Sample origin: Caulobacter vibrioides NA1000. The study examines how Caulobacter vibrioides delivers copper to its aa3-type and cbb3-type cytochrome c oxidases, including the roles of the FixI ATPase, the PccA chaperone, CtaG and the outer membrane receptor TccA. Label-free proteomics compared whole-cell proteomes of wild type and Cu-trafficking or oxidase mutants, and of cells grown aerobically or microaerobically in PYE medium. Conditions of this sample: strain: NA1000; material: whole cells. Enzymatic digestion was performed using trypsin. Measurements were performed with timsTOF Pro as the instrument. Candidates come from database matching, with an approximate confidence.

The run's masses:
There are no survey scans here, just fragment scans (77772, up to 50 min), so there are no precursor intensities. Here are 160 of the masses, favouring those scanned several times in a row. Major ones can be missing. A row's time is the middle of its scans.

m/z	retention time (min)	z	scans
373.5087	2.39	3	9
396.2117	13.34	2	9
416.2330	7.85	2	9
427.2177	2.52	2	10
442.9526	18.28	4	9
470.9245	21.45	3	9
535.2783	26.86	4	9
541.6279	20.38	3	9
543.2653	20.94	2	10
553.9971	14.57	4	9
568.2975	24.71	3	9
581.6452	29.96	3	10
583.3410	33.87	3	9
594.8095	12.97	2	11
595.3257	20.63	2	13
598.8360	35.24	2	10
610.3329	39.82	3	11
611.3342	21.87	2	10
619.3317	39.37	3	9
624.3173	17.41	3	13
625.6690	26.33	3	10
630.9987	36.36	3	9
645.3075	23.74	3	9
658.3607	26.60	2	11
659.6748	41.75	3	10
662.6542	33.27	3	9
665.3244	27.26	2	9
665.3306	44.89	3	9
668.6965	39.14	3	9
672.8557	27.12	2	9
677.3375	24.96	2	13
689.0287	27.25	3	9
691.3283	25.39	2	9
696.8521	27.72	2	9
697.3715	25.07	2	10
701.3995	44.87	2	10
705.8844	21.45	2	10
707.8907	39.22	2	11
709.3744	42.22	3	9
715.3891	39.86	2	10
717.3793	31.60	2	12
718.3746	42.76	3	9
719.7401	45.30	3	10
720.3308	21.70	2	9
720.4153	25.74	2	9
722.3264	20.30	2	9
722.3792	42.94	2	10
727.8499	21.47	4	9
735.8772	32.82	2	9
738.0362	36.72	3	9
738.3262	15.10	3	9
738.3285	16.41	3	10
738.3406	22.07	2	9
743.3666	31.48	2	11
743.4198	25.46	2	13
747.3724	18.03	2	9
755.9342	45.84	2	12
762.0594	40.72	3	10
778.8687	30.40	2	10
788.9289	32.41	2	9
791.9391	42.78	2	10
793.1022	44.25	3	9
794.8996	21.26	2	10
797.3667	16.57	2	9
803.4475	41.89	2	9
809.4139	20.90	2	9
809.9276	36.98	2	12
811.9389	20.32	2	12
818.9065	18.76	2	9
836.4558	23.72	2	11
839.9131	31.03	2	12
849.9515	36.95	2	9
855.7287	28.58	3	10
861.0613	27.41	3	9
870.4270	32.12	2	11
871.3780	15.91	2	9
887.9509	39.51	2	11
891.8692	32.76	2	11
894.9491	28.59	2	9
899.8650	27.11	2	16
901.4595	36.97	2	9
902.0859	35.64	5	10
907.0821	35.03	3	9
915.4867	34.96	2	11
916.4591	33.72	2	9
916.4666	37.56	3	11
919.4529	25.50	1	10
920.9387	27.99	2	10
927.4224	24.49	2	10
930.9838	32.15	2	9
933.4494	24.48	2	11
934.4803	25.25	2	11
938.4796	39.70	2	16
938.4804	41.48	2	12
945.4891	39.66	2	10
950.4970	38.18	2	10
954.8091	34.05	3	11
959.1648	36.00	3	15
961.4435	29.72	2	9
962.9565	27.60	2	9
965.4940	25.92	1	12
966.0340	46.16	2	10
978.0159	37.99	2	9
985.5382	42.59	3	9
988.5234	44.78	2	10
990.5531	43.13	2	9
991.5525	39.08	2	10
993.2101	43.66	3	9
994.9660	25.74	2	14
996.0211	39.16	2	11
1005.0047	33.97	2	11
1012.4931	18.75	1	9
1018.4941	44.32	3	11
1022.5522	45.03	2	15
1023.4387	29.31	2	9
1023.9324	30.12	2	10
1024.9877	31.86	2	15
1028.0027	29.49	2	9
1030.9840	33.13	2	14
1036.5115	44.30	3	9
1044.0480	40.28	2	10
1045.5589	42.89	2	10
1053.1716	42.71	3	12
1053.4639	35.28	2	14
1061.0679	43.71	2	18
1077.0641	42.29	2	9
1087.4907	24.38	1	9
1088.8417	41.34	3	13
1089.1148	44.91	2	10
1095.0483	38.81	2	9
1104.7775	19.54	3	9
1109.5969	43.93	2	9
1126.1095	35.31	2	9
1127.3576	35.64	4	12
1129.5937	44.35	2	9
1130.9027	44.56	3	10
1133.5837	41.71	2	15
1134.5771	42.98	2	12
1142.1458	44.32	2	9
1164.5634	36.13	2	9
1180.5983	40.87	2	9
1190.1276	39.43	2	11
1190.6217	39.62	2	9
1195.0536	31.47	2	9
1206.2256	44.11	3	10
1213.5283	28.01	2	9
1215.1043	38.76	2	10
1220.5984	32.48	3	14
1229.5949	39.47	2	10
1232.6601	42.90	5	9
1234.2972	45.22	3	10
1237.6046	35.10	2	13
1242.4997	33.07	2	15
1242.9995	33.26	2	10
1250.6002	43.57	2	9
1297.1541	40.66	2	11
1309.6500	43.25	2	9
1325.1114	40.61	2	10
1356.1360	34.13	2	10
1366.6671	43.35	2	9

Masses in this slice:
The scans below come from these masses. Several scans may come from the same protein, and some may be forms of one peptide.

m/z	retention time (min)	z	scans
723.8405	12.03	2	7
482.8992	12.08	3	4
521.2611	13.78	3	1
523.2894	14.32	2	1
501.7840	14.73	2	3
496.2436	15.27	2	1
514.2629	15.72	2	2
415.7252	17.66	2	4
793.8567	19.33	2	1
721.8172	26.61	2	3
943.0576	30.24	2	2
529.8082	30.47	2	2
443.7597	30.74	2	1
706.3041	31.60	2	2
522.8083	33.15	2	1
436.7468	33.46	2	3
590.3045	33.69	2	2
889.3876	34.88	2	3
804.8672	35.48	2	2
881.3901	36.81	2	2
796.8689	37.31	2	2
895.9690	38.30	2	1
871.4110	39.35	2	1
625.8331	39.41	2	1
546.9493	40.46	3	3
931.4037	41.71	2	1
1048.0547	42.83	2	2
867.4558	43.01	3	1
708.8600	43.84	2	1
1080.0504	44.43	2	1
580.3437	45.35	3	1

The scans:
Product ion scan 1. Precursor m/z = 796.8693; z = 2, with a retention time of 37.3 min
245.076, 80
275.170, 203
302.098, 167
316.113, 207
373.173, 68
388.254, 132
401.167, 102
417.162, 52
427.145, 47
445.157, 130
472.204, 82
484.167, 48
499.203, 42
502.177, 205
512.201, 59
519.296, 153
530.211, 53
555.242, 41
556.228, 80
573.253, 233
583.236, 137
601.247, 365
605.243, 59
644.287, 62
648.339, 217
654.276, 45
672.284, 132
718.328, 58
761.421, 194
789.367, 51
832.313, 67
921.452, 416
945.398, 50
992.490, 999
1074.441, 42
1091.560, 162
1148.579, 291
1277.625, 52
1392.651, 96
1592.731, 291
Assignments:
- y3, 275.170
- y4, 388.254
- y5, 519.296
- y6, 648.339
- y7, 761.421
- y8, 921.452
- y9, 992.490
- y10, 1091.560
- y11, 1148.579
- y12, 1277.625
- y13, 1392.651
- b3, 316.113
- b4, 445.157
- b5, 502.177
- b6, 601.247
- b7, 672.284
- b8, 832.313
- b9, 945.398
- b10, 1074.441
- b4-H2O, 427.145
- b5-H2O, 484.167
- b6-H2O, 583.236
- b7-H2O, 654.276
- a4, 417.162
- a6, 573.253
- a7, 644.287
- p, 1592.731
- int ED, 245.076
- int DEG, 302.098
- int DEGV, 401.167
Shortlist:
- AEDEGVAC(+57.02)IEMIAGK 0.99
From: Dihydrolipoyl dehydrogenase (CCNA_00346, A0A0H3C3C8)

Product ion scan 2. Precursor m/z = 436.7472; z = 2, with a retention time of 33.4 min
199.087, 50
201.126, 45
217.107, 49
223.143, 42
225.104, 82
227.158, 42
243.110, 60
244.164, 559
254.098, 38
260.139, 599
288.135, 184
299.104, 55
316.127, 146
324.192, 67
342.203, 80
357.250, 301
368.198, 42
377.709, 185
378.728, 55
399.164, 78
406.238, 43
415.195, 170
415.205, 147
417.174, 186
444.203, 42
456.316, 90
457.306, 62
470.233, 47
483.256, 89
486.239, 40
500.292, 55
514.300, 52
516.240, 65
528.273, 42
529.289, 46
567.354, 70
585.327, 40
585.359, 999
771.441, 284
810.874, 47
Assignments:
- y2, 244.164
- y3, 357.250
- y4, 456.316
- y5, 585.359
- y6, 771.441
- b2, 288.135
- b3, 417.174
- b4, 516.240
- y5-H2O, 567.354
- y6-NH3(2+), 377.709
- b3-H2O, 399.164
- a2, 260.139
- int WE, 316.127
- int EVL-H2O, 324.192
- int EVL, 342.203
- int WEV, 415.195
Shortlist:
- TWEVLPK 0.99
From: Small ribosomal subunit protein uS17 (rpsQ, B8H4E3)

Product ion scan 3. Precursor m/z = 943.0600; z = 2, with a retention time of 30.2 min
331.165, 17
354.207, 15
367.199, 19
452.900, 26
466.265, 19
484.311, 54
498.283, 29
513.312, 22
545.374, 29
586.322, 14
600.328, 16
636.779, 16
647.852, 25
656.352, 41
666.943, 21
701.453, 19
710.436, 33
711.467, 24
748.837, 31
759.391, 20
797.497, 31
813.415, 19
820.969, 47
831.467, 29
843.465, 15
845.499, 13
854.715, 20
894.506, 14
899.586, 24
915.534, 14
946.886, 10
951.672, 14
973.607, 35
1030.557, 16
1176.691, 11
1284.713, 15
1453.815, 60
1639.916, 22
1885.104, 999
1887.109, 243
Assignments:
- y5, 545.374
- y8, 845.499
- y9, 973.607
- b7, 710.436
- b16, 1639.916
- y16-H2O(2+), 820.969
- b9-H2O, 894.506
Shortlist:
- ILEGVVVSDKGDKTVVVK 0.90
From: Small ribosomal subunit protein uS17 (rpsQ, B8H4E3)

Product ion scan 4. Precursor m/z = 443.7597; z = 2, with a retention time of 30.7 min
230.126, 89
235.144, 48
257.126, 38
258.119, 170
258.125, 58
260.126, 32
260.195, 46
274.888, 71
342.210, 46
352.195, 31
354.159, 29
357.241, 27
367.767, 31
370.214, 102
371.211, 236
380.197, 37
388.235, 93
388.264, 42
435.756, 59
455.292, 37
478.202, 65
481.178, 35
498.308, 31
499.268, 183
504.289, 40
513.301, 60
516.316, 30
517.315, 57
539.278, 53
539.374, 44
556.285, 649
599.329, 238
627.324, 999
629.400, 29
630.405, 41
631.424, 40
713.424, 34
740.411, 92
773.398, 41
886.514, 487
Assignments:
- y2, 260.195
- y4, 517.315
- b4, 370.214
- b6, 627.324
- b7, 740.411
- b4-H2O, 352.195
- a6, 599.329
- p, 886.514
- int AWI, 371.211
Shortlist:
- AQLGAWIK 0.60
From: Cytochrome c domain membrane protein (CCNA_02690, A0A0H3C9R9), if the peptide is right

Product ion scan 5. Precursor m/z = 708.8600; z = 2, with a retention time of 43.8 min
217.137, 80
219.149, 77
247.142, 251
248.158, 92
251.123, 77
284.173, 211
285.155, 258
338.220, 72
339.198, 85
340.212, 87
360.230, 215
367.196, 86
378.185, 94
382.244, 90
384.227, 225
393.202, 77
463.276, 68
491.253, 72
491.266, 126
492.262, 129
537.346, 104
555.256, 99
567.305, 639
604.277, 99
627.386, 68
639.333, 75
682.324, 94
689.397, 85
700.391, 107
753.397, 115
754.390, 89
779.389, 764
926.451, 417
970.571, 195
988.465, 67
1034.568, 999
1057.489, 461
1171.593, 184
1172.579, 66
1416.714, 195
Assignments:
- y2, 284.173
- y4, 567.305
- y5, 682.324
- y6, 779.389
- y7, 926.451
- y8, 1057.489
- b2, 247.142
- b3, 360.230
- b4, 491.266
- a2, 219.149
- a4, 463.276
- p, 1416.714
Shortlist:
- VFIMFPDPWHK 0.99
From: tRNA (guanine-N(7)-)-methyltransferase (trmB, B8GX04)
Apparently also in the isolation window: QVGVPALVVFM(+15.99)NK [z=2] - b3 285.155, y4 555.256, y6 753.397, y9 1034.568

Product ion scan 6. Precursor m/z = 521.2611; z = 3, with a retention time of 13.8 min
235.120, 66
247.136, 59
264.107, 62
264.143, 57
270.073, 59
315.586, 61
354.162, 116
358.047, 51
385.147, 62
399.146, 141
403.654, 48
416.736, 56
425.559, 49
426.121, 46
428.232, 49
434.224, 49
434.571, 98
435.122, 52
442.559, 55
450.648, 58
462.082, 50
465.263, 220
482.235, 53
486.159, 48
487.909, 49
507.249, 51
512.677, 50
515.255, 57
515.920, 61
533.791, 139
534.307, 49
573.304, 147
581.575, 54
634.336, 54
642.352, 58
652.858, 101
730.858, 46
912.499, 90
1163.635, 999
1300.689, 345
Assignments:
- y7(2+), 416.736
- y8(2+), 465.263
- y9(2+), 533.791
- y10, 1163.635
- y11, 1300.689
- y12(2+), 730.858
- b3, 399.146
- y8-NH3, 912.499
- p-H2O(3+), 515.255
- int HP, 235.120
Shortlist:
- TC(+57.02)HPHPTRSEALR 0.99
From: Dihydrolipoyl dehydrogenase (CCNA_00346, A0A0H3C3C8)

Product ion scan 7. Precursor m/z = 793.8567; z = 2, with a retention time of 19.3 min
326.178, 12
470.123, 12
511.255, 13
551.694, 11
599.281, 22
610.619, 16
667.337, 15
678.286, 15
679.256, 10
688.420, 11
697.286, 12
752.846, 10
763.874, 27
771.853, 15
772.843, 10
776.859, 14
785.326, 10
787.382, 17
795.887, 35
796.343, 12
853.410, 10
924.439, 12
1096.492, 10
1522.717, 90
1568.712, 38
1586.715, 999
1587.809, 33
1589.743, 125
Assignments:
- y5, 667.337
- y7, 853.410
- y8, 924.439
- y10, 1096.492
- b3-H2O, 326.178
- b6-CH4SO, 599.281
- p, 1586.715
Shortlist:
- KSQM(+15.99)GDAADYSEIR 0.90
From: Probable transcriptional regulatory protein CCNA_03352 (CCNA_03352, B8H462)

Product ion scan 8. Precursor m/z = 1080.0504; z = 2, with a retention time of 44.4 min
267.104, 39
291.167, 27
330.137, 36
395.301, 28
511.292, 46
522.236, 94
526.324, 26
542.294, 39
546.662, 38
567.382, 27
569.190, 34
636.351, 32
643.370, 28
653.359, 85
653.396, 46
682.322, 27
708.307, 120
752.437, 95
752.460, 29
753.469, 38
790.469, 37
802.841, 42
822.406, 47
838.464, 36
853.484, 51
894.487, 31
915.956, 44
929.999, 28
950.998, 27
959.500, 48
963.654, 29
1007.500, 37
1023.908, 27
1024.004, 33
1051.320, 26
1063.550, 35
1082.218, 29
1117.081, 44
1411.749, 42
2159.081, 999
Assignments:
- y3, 291.167
- y5, 522.236
- y6, 708.307
- b5, 330.137
- b8, 653.359
- b9, 752.437
- b10, 853.484
- y20-NH3(2+), 1007.500
- p, 2159.081
Shortlist:
- GAGGSPLLVTEDGALLWC(+57.02)ASGK 0.90
From: DNA 3'-5' helicase (addA, A0A0H3CCR6)

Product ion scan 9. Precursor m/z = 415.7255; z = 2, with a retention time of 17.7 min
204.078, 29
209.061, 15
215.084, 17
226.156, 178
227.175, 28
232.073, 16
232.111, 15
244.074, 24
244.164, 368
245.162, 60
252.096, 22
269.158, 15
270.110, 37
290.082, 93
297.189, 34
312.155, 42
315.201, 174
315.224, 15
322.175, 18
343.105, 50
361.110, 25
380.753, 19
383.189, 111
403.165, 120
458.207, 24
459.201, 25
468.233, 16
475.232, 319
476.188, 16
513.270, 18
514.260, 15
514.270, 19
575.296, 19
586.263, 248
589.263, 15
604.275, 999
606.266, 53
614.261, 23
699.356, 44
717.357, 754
Assignments:
- y2, 244.164
- y3, 315.201
- y4, 475.232
- y5, 604.275
- y6, 717.357
- b2, 227.175
- y2-H2O, 226.156
- y3-H2O, 297.189
- y4-NH3, 458.207
- y5-H2O, 586.263
- y6-H2O, 699.356
- int C(+57.02)A-CO, 204.078
- int C(+57.02)A, 232.073
- int EC(+57.02), 290.082
- int IEC(+57.02), 403.165
Shortlist:
- IIEC(+57.02)APK 0.99
From: Small ribosomal subunit protein uS17 (rpsQ, B8H4E3)

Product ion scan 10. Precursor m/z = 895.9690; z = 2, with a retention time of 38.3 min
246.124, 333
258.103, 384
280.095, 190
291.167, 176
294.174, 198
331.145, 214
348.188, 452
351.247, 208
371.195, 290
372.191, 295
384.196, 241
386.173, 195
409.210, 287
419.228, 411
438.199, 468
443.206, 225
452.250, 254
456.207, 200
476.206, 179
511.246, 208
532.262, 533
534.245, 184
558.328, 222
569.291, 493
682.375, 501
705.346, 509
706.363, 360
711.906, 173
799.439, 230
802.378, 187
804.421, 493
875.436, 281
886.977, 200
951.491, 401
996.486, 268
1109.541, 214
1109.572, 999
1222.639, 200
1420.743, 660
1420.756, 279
Assignments:
- y3, 291.167
- y4, 348.188
- y5, 419.228
- y8, 705.346
- y9, 804.421
- y10, 951.491
- y12, 1109.572
- y13, 1222.639
- y15, 1420.743
- b4, 371.195
- b6, 569.291
- b7, 682.375
- p-H2O(2+), 886.977
Shortlist:
- IAADPTISAFVTANAGSGK 0.99
From: DNA 3'-5' helicase (addA, A0A0H3CCR6)

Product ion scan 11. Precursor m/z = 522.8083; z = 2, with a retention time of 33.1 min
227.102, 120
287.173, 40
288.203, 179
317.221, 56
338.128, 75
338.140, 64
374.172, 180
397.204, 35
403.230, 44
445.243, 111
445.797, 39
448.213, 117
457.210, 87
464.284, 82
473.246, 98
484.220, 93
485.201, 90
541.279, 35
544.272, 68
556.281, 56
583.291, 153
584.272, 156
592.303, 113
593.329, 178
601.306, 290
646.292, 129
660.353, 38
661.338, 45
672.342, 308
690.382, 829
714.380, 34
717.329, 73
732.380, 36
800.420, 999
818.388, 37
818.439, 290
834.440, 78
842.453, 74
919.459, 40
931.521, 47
Assignments:
- y3, 317.221
- y4, 464.284
- y5, 593.329
- y6, 690.382
- y7, 818.439
- y8, 931.521
- y7-H2O, 800.420
- int PE, 227.102
- int PEF, 374.172
- int PEFVA, 544.272
Shortlist:
- LIQPEFVAK 0.99
From: tRNA (guanine-N(7)-)-methyltransferase (trmB, B8GX04)

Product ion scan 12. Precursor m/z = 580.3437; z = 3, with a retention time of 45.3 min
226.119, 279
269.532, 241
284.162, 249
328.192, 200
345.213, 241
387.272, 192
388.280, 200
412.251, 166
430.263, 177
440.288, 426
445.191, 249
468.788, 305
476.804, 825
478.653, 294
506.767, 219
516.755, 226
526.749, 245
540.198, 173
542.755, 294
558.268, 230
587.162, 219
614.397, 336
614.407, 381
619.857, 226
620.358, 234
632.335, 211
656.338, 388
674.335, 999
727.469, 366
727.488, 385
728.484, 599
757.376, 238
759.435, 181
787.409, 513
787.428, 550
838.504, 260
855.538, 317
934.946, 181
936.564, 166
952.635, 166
Assignments:
- y3, 387.272
- y5, 614.397
- y6, 727.488
- y7, 855.538
- y8(2+), 476.804
- b4, 430.263
- b6, 674.335
- b7, 787.428
- b9(2+), 506.767
- b11(2+), 619.857
- y7-NH3, 838.504
- b4-H2O, 412.251
- b6-H2O, 656.338
- int PQ, 226.119
- int LLNV, 440.288
- int SIDE, 445.191
- b11(2+) iso1, 620.358
Shortlist:
- KTSIDELPQLLNVLR 0.80
- KTSIDELPQLLNVIR 0.20
From: Polyisoprenylphosphate hexose-1-phosphotransferase pssZ (pssZ, A0A0H3CAQ7)

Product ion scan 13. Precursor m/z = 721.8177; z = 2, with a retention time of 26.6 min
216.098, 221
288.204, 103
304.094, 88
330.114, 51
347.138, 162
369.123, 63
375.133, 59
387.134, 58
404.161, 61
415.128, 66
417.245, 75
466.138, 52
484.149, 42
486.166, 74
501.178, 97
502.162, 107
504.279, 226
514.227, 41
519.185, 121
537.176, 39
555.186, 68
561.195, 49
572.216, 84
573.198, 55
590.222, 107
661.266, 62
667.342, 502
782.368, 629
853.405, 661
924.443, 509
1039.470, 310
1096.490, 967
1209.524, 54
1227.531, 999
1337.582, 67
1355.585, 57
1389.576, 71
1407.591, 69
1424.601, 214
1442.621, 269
Relative to scan 7, this peptide measures about 144.08 Da lighter. Shared peaks include scan 7's y5, y7, y8 and y10.
Assignments:
- y2, 288.204
- y3, 417.245
- y4, 504.279
- y5, 667.342
- y6, 782.368
- y7, 853.405
- y8, 924.443
- y9, 1039.470
- y10, 1096.490
- y11, 1227.531
- y12, 1355.585
- b2, 216.098
- b3, 347.138
- b4, 404.161
- b5, 519.185
- b6, 590.222
- b7, 661.266
- y11-H2O, 1209.524
- y12-H2O, 1337.582
- b3-NH3, 330.114
- b4-NH3, 387.134
- b5-H2O, 501.178
- b5-NH3, 502.162
- b6-H2O, 572.216
- b6-NH3, 573.198
- p, 1442.621
- int MGD, 304.094
- int MGDA, 375.133
Shortlist:
- SQMGDAADYSEIR 0.99
From: Probable transcriptional regulatory protein CCNA_03352 (CCNA_03352, B8H462)

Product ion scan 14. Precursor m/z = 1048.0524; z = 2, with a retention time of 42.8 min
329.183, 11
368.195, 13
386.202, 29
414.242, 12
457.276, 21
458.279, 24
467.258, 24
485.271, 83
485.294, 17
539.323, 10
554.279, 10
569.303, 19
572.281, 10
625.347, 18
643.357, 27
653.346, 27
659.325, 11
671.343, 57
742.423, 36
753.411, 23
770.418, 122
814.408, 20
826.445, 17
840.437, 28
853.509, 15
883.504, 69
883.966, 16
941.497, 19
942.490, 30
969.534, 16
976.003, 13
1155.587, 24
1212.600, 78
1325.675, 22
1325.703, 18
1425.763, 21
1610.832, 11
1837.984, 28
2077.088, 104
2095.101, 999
Assignments:
- y7, 753.411
- y8, 840.437
- y9, 941.497
- y11, 1155.587
- y12, 1212.600
- y13, 1325.675
- y15, 1610.832
- y17(2+), 883.966
- y18, 1837.984
- b4, 329.183
- b5, 386.202
- b6, 485.271
- b7, 671.343
- b8, 770.418
- b9, 883.504
- b5-H2O, 368.195
- b6-H2O, 467.258
- b7-H2O, 653.346
- a6, 457.276
- a7, 643.357
- a8, 742.423
- p, 2095.101
Shortlist:
- TGVAGVWVIGDVTSGPMLAHK 0.99
From: Dihydrolipoyl dehydrogenase (CCNA_00346, A0A0H3C3C8)

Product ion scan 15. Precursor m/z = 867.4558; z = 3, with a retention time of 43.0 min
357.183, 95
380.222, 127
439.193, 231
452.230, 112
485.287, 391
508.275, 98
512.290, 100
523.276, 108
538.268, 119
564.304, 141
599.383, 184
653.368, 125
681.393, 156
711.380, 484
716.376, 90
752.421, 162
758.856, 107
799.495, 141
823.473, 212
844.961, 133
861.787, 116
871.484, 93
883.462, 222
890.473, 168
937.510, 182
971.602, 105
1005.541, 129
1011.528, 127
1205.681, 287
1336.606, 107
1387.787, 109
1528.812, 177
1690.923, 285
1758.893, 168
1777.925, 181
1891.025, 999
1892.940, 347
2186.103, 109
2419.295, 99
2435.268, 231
Assignments:
- y5, 485.287
- y7, 711.380
- y9, 883.462
- y10, 1011.528
- y17, 1777.925
- b8, 681.393
- b9, 752.421
- b10, 823.473
- b15, 1387.787
- b7-H2O, 564.304
- p-NH3(3+), 861.787
- int PPAW, 452.230
Shortlist:
- VAPATAAVAAPPAWIMAQATPEPAAAR 0.90
From: DNA 3'-5' helicase (addA, A0A0H3CCR6)

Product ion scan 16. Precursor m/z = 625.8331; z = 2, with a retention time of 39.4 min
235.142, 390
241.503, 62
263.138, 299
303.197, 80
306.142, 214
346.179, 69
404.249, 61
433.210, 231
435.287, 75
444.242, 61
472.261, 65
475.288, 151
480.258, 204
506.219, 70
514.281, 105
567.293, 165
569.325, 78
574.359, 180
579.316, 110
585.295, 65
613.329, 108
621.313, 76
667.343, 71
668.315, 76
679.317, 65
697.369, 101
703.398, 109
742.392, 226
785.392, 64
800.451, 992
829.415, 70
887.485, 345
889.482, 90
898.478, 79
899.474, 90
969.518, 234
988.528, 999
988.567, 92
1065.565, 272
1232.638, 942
Assignments:
- y3, 303.197
- y4, 404.249
- y5, 475.288
- y6, 574.359
- y7, 703.398
- y8, 800.451
- y9, 887.485
- y9(2+), 444.242
- y10, 988.528
- b2, 263.138
- y11-H2O(2+), 567.293
- b3-H2O, 346.179
- b4-H2O, 433.210
- b8-H2O, 829.415
- a2, 235.142
Shortlist:
- VYTSPEVATVGK 0.99
From: Dihydrolipoyl dehydrogenase (CCNA_00346, A0A0H3C3C8)

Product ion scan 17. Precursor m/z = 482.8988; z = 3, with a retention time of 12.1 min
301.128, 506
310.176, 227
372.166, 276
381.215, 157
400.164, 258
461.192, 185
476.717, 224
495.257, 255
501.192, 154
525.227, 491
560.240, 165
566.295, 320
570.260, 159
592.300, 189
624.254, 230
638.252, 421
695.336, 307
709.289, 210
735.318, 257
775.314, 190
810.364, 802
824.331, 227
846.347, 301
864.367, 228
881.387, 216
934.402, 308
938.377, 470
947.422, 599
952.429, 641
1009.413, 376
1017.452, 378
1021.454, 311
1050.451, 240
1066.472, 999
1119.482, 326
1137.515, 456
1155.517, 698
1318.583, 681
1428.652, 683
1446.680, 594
Assignments:
- y2, 310.176
- y3, 381.215
- y4, 495.257
- y5, 566.295
- y6, 695.336
- y7, 810.364
- y8, 947.422
- y10, 1155.517
- y11, 1318.583
- b7, 881.387
- b8, 952.429
- b8(2+), 476.717
- b9, 1066.472
- b10, 1137.515
- b6-NH3, 735.318
- b7-NH3, 864.367
- b9-NH3(2+), 525.227
- p, 1446.680
- int YH, 301.128
- int YHA, 372.166
- int HAHD, 461.192
Shortlist:
- KYHAHDEANAYK 0.99
From: Small ribosomal subunit protein uS17 (rpsQ, B8H4E3)

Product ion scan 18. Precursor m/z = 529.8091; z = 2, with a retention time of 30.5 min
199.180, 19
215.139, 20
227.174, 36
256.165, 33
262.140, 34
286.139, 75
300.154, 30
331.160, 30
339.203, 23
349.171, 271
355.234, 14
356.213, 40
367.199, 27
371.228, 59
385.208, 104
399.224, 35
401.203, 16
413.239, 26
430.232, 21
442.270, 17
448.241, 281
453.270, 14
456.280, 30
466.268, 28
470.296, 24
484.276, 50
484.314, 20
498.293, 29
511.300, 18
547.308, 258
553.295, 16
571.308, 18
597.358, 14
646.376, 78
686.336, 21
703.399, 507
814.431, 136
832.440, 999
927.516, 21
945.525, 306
Assignments:
- y2, 262.140
- y3, 349.171
- y4, 448.241
- y5, 547.308
- y6, 646.376
- y7, 703.399
- y8, 832.440
- y9, 945.525
- b2, 227.174
- b3, 356.213
- b4, 413.239
- y3-H2O, 331.160
- y4-H2O, 430.232
- y8-H2O, 814.431
- y9-H2O, 927.516
- a2, 199.180
- int GVV, 256.165
- int EGV, 286.139
- int LEG, 300.154
- int GVVV, 355.234
- int EGVV, 385.208
- int LEGV, 399.224
- int VVSD, 401.203
Shortlist:
- ILEGVVVSDK 0.99
From: Small ribosomal subunit protein uS17 (rpsQ, B8H4E3)

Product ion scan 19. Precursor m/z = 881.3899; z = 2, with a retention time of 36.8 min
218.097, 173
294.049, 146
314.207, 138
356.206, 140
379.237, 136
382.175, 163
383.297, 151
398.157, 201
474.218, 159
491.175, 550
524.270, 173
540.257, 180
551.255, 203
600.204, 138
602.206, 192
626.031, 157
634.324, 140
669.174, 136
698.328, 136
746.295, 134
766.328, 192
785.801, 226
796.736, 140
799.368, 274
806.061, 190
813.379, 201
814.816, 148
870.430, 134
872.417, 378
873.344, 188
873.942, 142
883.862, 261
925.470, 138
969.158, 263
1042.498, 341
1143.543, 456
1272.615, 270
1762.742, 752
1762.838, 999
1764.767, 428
Assignments:
- y4, 551.255
- y5, 698.328
- y6, 799.368
- y9, 1042.498
- y10, 1143.543
- b5, 491.175
- b7-NH3, 602.206
- a3, 218.097
Shortlist:
- MGGNMGATGSVTFNFDR 0.90
From: Probable transcriptional regulatory protein CCNA_03352 (CCNA_03352, B8H462)

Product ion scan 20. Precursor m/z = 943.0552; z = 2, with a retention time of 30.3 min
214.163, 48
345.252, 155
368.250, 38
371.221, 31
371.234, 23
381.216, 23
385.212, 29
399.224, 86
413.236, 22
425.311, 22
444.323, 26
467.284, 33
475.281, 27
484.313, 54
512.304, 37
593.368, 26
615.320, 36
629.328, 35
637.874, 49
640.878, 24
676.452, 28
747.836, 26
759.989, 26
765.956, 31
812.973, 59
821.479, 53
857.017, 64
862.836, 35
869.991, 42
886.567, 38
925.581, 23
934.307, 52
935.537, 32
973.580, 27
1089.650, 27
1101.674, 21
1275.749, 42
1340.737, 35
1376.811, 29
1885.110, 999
Assignments:
- y3, 345.252
- y4, 444.323
- y12(2+), 637.874
- b4, 413.236
- b5, 512.304
- b13, 1340.737
- b17(2+), 869.991
- b6-H2O, 593.368
- a5, 484.313
Shortlist:
- ILEGVVVSDKGDKTVVVK 0.90
From: Small ribosomal subunit protein uS17 (rpsQ, B8H4E3)

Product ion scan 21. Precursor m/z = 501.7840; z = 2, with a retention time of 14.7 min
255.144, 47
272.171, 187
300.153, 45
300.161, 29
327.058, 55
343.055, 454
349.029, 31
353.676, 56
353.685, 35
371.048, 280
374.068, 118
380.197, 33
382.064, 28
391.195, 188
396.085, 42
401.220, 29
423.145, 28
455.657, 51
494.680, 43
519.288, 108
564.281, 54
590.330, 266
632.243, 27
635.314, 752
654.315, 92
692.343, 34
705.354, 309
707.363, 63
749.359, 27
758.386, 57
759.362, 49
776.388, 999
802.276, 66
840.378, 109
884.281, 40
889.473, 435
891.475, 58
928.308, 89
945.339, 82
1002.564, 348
Assignments:
- y3, 391.195
- y4, 519.288
- y5, 590.330
- y6, 705.354
- y7, 776.388
- y8, 889.473
- y7-H2O, 758.386
- y7-NH3, 759.362
- p, 1002.564
Shortlist:
- ILADAKTDR 0.99
From: Dihydrolipoyl dehydrogenase (CCNA_00346, A0A0H3C3C8)

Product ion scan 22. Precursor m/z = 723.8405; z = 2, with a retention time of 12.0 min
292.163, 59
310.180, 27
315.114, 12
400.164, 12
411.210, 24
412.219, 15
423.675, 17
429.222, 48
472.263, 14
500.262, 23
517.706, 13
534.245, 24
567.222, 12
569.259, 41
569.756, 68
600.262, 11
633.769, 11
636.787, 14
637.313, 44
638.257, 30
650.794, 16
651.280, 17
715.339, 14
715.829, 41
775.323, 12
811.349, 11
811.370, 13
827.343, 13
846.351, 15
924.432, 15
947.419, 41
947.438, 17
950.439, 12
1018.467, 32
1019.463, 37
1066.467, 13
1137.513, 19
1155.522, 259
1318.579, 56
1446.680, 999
Same neutral mass as scan 17, at another charge and at about the same time. Shared peaks include scan 17's b9, b10, y2, y8, y10 and y11.
Assignments:
- y2, 310.180
- y8, 947.419
- y9, 1018.467
- y10, 1155.522
- y11, 1318.579
- b2, 292.163
- b3, 429.222
- b4, 500.262
- b5, 637.313
- b9, 1066.467
- b10, 1137.513
- b10(2+), 569.259
- b11(2+), 650.794
- y10-NH3(2+), 569.756
- y11-NH3(2+), 651.280
- b3-H2O, 411.210
- p-NH3(2+), 715.339
- p, 1446.680
- y9 iso1, 1019.463
Shortlist:
- KYHAHDEANAYK 0.99
From: Small ribosomal subunit protein uS17 (rpsQ, B8H4E3)

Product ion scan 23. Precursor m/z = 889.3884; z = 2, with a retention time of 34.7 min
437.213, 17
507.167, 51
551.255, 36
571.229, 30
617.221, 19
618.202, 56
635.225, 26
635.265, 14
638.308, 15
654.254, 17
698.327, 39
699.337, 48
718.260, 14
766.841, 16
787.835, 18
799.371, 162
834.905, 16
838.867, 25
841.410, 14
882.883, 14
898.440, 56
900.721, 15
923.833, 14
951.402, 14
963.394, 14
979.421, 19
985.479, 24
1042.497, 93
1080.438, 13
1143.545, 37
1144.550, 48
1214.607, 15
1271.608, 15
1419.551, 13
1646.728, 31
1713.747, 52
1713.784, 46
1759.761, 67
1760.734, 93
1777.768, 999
Relative to scan 19, the neutral mass is about 16.00 Da heavier. Shared peaks include that scan's y4, y5, y6, y9 and y10. Moved by the same mass: that scan's b5 to 507.167.
Assignments:
- y3, 437.213
- y4, 551.255
- y5, 698.327
- y6, 799.371
- y7, 898.440
- y8, 985.479
- y9, 1042.497
- y10, 1143.545
- y12, 1271.608
- y14(2+), 766.841
- y16, 1646.728
- b5, 507.167
- b7, 635.225
- b12, 1080.438
- b7-CH4SO, 571.229
- b7-H2O, 617.221
- b7-NH3, 618.202
- b8-H2O, 718.260
- p, 1777.768
- y10 iso1, 1144.550
Shortlist:
- MGGNM(+15.99)GATGSVTFNFDR 0.98
From: Probable transcriptional regulatory protein CCNA_03352 (CCNA_03352, B8H462)

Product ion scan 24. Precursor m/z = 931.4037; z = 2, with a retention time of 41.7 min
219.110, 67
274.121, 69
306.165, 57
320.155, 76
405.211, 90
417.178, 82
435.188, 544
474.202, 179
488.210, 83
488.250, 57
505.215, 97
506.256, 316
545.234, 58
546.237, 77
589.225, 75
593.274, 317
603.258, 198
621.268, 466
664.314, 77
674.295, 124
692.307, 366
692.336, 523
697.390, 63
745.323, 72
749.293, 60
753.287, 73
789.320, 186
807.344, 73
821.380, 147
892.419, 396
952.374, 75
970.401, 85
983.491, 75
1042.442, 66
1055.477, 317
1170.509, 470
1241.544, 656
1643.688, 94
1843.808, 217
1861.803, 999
Assignments:
- y3, 405.211
- y4, 506.256
- y5, 692.336
- y6, 821.380
- y7, 892.419
- y8, 1055.477
- y9, 1170.509
- y10, 1241.544
- y13, 1643.688
- b2, 219.110
- b4, 435.188
- b5, 621.268
- b6, 692.307
- b7, 807.344
- b8, 970.401
- y4-H2O, 488.250
- b4-H2O, 417.178
- b5-H2O, 603.258
- b6-H2O, 674.295
- b7-H2O, 789.320
- b8-H2O, 952.374
- a5, 593.274
- a6, 664.314
- p, 1861.803
- int ATDW, 474.202
Shortlist:
- FATDWADYAEWTTER 0.99
From: tRNA (guanine-N(7)-)-methyltransferase (trmB, B8GX04)

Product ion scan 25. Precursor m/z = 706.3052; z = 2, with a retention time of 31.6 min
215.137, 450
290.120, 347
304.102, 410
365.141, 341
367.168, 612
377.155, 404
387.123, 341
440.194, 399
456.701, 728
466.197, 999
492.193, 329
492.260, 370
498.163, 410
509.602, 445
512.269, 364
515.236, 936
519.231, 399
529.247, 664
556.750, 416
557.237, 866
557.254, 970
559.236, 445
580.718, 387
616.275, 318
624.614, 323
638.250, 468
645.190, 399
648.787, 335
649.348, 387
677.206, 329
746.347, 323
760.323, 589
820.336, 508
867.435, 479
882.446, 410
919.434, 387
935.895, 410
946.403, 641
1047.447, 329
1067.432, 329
Assignments:
- y4, 466.197
- b8, 760.323
- b9, 946.403
- b10, 1047.447
- y7-H2O, 820.336
- b6-NH3, 557.237
- int AAM(+15.99), 290.120
- int GWTM(+15.99), 492.193
Shortlist:
- QAAM(+15.99)GVEGWTM(+15.99)QA 0.90
From: Dihydrolipoyl dehydrogenase (CCNA_00346, A0A0H3C3C8)

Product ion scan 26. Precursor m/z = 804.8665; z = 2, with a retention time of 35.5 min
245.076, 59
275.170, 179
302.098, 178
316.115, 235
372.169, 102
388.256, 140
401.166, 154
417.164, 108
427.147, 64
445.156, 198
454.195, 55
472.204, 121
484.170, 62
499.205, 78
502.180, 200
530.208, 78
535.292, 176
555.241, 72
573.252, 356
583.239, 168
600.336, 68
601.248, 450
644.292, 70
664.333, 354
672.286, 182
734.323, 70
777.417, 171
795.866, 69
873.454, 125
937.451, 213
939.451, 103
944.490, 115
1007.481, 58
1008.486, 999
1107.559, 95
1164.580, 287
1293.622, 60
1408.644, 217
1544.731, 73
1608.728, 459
Relative to scan 1, this peptide measures about 15.99 Da heavier. Shared peaks include scan 1's b3, b4, b5, b6, b7, y3 and y4. Moved by the same mass: scan 1's y5 to 535.292, y6 to 664.333, y7 to 777.417, y8 to 937.451, y9 to 1008.486.
Assignments:
- y3, 275.170
- y4, 388.256
- y5, 535.292
- y6, 664.333
- y7, 777.417
- y8, 937.451
- y9, 1008.486
- y10, 1107.559
- y11, 1164.580
- y12, 1293.622
- y13, 1408.644
- b3, 316.115
- b4, 445.156
- b5, 502.180
- b6, 601.248
- b7, 672.286
- y6-CH4SO, 600.336
- y8-CH4SO, 873.454
- y9-CH4SO, 944.490
- b4-H2O, 427.147
- b5-H2O, 484.170
- b6-H2O, 583.239
- a4, 417.164
- a6, 573.252
- a7, 644.292
- p-H2O(2+), 795.866
- p, 1608.728
- int ED, 245.076
- int DEG, 302.098
- int DEGV, 401.166
Shortlist:
- AEDEGVAC(+57.02)IEM(+15.99)IAGK 0.99
From: Dihydrolipoyl dehydrogenase (CCNA_00346, A0A0H3C3C8)

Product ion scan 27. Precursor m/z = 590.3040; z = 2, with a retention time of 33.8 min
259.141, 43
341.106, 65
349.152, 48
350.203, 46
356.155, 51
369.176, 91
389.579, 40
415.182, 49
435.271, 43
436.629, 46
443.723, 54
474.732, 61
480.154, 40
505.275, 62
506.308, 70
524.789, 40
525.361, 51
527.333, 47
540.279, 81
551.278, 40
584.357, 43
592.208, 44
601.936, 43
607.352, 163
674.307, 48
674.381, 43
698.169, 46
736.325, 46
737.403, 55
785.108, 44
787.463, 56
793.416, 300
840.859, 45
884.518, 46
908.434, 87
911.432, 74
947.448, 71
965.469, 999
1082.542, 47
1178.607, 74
Assignments:
- y3, 435.271
- y4, 506.308
- y5, 607.352
- y7, 793.416
- y8, 908.434
- y9, 965.469
- b7, 674.307
- y9-H2O, 947.448
- y9-NH3(2+), 474.732
- b4-H2O, 369.176
Shortlist:
- TIGDGETAFLR 0.99
From: DNA 3'-5' helicase (addA, A0A0H3CCR6)

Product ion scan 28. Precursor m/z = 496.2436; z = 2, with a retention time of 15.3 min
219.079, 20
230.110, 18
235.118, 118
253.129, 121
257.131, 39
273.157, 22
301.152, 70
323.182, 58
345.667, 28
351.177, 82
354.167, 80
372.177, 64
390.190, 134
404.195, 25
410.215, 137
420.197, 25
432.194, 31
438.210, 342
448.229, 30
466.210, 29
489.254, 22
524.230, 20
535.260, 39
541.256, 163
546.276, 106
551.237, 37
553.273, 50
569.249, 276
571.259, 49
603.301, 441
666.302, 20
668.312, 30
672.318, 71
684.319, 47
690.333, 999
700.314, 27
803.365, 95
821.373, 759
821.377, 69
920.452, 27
Assignments: -
Shortlist: none found

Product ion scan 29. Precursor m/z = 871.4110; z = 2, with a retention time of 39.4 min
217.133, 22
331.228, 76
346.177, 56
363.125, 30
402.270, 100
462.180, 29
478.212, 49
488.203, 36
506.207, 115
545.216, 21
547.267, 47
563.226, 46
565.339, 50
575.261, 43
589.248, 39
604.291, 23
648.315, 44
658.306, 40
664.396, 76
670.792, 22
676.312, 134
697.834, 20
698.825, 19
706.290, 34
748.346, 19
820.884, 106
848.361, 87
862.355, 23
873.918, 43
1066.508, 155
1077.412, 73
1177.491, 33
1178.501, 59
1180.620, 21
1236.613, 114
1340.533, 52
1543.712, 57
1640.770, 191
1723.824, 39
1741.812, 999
Assignments:
- y3, 331.228
- y4, 402.270
- y5, 565.339
- y6, 664.396
- y10, 1066.508
- y12, 1236.613
- y13(2+), 698.825
- y14, 1543.712
- y15, 1640.770
- y15(2+), 820.884
- b3, 346.177
- b4, 506.207
- b5, 563.226
- b6, 676.312
- b8, 848.361
- b11, 1177.491
- b12, 1340.533
- b4-H2O, 488.203
- b5-H2O, 545.216
- b6-H2O, 658.306
- a4, 478.212
- a6, 648.315
- p, 1741.812
- int PFC(+57.02)G, 462.180
- int PFC(+57.02)GL, 575.261
Shortlist:
- TPFC(+57.02)GLGDDDVYALAK 0.99
From: DNA 3'-5' helicase (addA, A0A0H3CCR6)

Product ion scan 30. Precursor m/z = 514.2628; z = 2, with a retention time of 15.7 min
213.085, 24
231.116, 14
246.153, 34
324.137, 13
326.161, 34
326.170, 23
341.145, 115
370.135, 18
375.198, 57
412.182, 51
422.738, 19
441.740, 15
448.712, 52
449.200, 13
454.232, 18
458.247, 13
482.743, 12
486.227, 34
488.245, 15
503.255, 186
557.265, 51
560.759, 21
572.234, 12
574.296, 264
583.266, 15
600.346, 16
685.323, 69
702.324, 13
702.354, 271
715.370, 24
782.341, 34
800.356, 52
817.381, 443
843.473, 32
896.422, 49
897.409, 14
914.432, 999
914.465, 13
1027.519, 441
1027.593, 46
Assignments:
- y2, 246.153
- y3, 375.198
- y4, 503.255
- y5, 574.296
- y6, 702.354
- y7, 817.381
- y8, 914.432
- b3, 326.170
- b4, 454.232
- y4-NH3, 486.227
- y5-NH3, 557.265
- y6-NH3, 685.323
- y7-NH3, 800.356
- y8-H2O, 896.422
- y8-NH3, 897.409
- y8-H2O(2+), 448.712
- y8-NH3(2+), 449.200
- p, 1027.519
- int PD, 213.085
- int PDQ, 341.145
- int PDQA, 412.182
Shortlist:
- LPDQAQEAR 0.99
From: Cytochrome c-type biogenesis protein (CCNA_02847, A0A0H3CAV2)

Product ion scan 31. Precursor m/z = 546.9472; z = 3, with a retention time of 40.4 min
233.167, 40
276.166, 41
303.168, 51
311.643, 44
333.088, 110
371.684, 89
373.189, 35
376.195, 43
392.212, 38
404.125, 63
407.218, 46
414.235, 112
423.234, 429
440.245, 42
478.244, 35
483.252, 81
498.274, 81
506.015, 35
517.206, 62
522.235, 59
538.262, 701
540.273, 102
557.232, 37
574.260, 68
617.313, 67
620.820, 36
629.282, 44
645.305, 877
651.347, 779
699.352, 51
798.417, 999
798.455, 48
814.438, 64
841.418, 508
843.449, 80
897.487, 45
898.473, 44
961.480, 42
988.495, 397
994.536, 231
Assignments:
- y2, 276.166
- y3, 423.234
- y4, 538.262
- y5, 651.347
- y6, 798.417
- y7, 897.487
- y8, 994.536
- b4, 414.235
- b5, 574.260
- b6, 645.305
- b7(2+), 371.684
- b8, 841.418
- b9, 988.495
- y7-H2O(2+), 440.245
- b5-NH3, 557.232
- int GDC(+57.02), 333.088
- int GDC(+57.02)A, 404.125
Shortlist:
- KLGDC(+57.02)APVFLDFTR 0.99
From: tRNA (guanine-N(7)-)-methyltransferase (trmB, B8GX04)

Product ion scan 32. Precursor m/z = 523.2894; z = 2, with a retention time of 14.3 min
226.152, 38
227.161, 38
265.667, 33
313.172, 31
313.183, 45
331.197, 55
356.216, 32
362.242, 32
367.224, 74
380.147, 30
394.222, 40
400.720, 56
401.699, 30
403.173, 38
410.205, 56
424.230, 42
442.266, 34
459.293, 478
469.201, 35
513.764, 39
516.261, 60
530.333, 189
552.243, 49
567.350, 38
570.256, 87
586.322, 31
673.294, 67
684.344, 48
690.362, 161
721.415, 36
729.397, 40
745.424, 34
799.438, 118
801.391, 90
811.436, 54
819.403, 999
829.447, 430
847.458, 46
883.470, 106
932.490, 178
Against scan 9, this peptide measures about 215.13 Da heavier. Moved by the same mass: scan 9's y2 to 459.293 (y4 here), y3 to 530.333 (y5 here), y4 to 690.362 (y6 here), y5 to 819.403 (y7 here), y6 to 932.490 (y8 here).
Assignments:
- y3, 362.242
- y4, 459.293
- y5, 530.333
- y5(2+), 265.667
- y6, 690.362
- y7, 819.403
- y7(2+), 410.205
- y8, 932.490
- b3, 356.216
- b6, 684.344
- y4-NH3, 442.266
- y7-H2O, 801.391
- y7-NH3(2+), 401.699
Shortlist:
- IIEC(+57.02)APKSK 0.99
From: Small ribosomal subunit protein uS17 (rpsQ, B8H4E3)

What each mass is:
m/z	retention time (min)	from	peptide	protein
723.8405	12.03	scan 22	KYHAHDEANAYK	rpsQ
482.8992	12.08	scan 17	KYHAHDEANAYK	rpsQ
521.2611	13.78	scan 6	TC(+57.02)HPHPTRSEALR	Dihydrolipoyl dehydrogenase (A0A0H3C3C8)
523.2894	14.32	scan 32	IIEC(+57.02)APKSK	rpsQ
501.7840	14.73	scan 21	ILADAKTDR	Dihydrolipoyl dehydrogenase (A0A0H3C3C8)
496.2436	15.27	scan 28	unlabelled	-
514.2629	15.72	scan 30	LPDQAQEAR	Cytochrome c-type biogenesis protein (A0A0H3CAV2)
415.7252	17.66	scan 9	IIEC(+57.02)APK	rpsQ
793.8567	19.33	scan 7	KSQM(+15.99)GDAADYSEIR	CCNA_03352
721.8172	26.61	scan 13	SQMGDAADYSEIR	CCNA_03352
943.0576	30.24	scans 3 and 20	ILEGVVVSDKGDKTVVVK	rpsQ
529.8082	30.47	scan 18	ILEGVVVSDK	rpsQ
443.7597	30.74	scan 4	AQLGAWIK (uncertain)	Cytochrome c domain membrane protein (A0A0H3C9R9), if the peptide is right
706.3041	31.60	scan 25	QAAM(+15.99)GVEGWTM(+15.99)QA	Dihydrolipoyl dehydrogenase (A0A0H3C3C8)
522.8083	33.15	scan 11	LIQPEFVAK	trmB
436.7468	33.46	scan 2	TWEVLPK	rpsQ
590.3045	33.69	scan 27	TIGDGETAFLR	addA
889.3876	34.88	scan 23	MGGNM(+15.99)GATGSVTFNFDR	CCNA_03352
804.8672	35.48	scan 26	AEDEGVAC(+57.02)IEM(+15.99)IAGK	Dihydrolipoyl dehydrogenase (A0A0H3C3C8)
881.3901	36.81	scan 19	MGGNMGATGSVTFNFDR	CCNA_03352
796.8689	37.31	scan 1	AEDEGVAC(+57.02)IEMIAGK	Dihydrolipoyl dehydrogenase (A0A0H3C3C8)
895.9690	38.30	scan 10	IAADPTISAFVTANAGSGK	addA
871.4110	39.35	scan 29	TPFC(+57.02)GLGDDDVYALAK	addA
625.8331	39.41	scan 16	VYTSPEVATVGK	Dihydrolipoyl dehydrogenase (A0A0H3C3C8)
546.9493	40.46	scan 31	KLGDC(+57.02)APVFLDFTR	trmB
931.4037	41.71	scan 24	FATDWADYAEWTTER	trmB
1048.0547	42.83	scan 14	TGVAGVWVIGDVTSGPMLAHK	Dihydrolipoyl dehydrogenase (A0A0H3C3C8)
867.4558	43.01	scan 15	VAPATAAVAAPPAWIMAQATPEPAAAR	addA
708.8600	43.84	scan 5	VFIMFPDPWHK	trmB
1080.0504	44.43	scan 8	GAGGSPLLVTEDGALLWC(+57.02)ASGK	addA
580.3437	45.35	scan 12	KTSIDELPQLLNVLR (I or L uncertain)	pssZ

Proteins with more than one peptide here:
- Scans 1, 6, 14, 16, 21, 25 and 26: 6 peptides of Dihydrolipoyl dehydrogenase (CCNA_00346, A0A0H3C3C8). These scans cover residues 303-338, 351-362, 399-407 and 441-466 of its 466 residues.
- Scans 2, 3, 9, 17, 18, 20, 22 and 32: 6 peptides of Small ribosomal subunit protein uS17 (rpsQ, B8H4E3). These scans cover residues 5-22, 41-52, 59-67 and 70-76 of its 79 residues.
- Scans 5, 11, 24 and 31: 4 peptides of tRNA (guanine-N(7)-)-methyltransferase (trmB, B8GX04). These scans cover residues 127-137, 145-153, 166-180 and 212-225 of its 226 residues.
- Scans 7, 13, 19 and 23: 3 peptides of Probable transcriptional regulatory protein CCNA_03352 (CCNA_03352, B8H462). These scans cover residues 72-85 and 119-135 of its 251 residues.
- Scans 8, 10, 15, 27 and 29: 5 peptides of DNA 3'-5' helicase (addA, A0A0H3CCR6). These scans cover residues 7-25, 660-675, 817-838, 911-921 and 932-958 of its 1153 residues.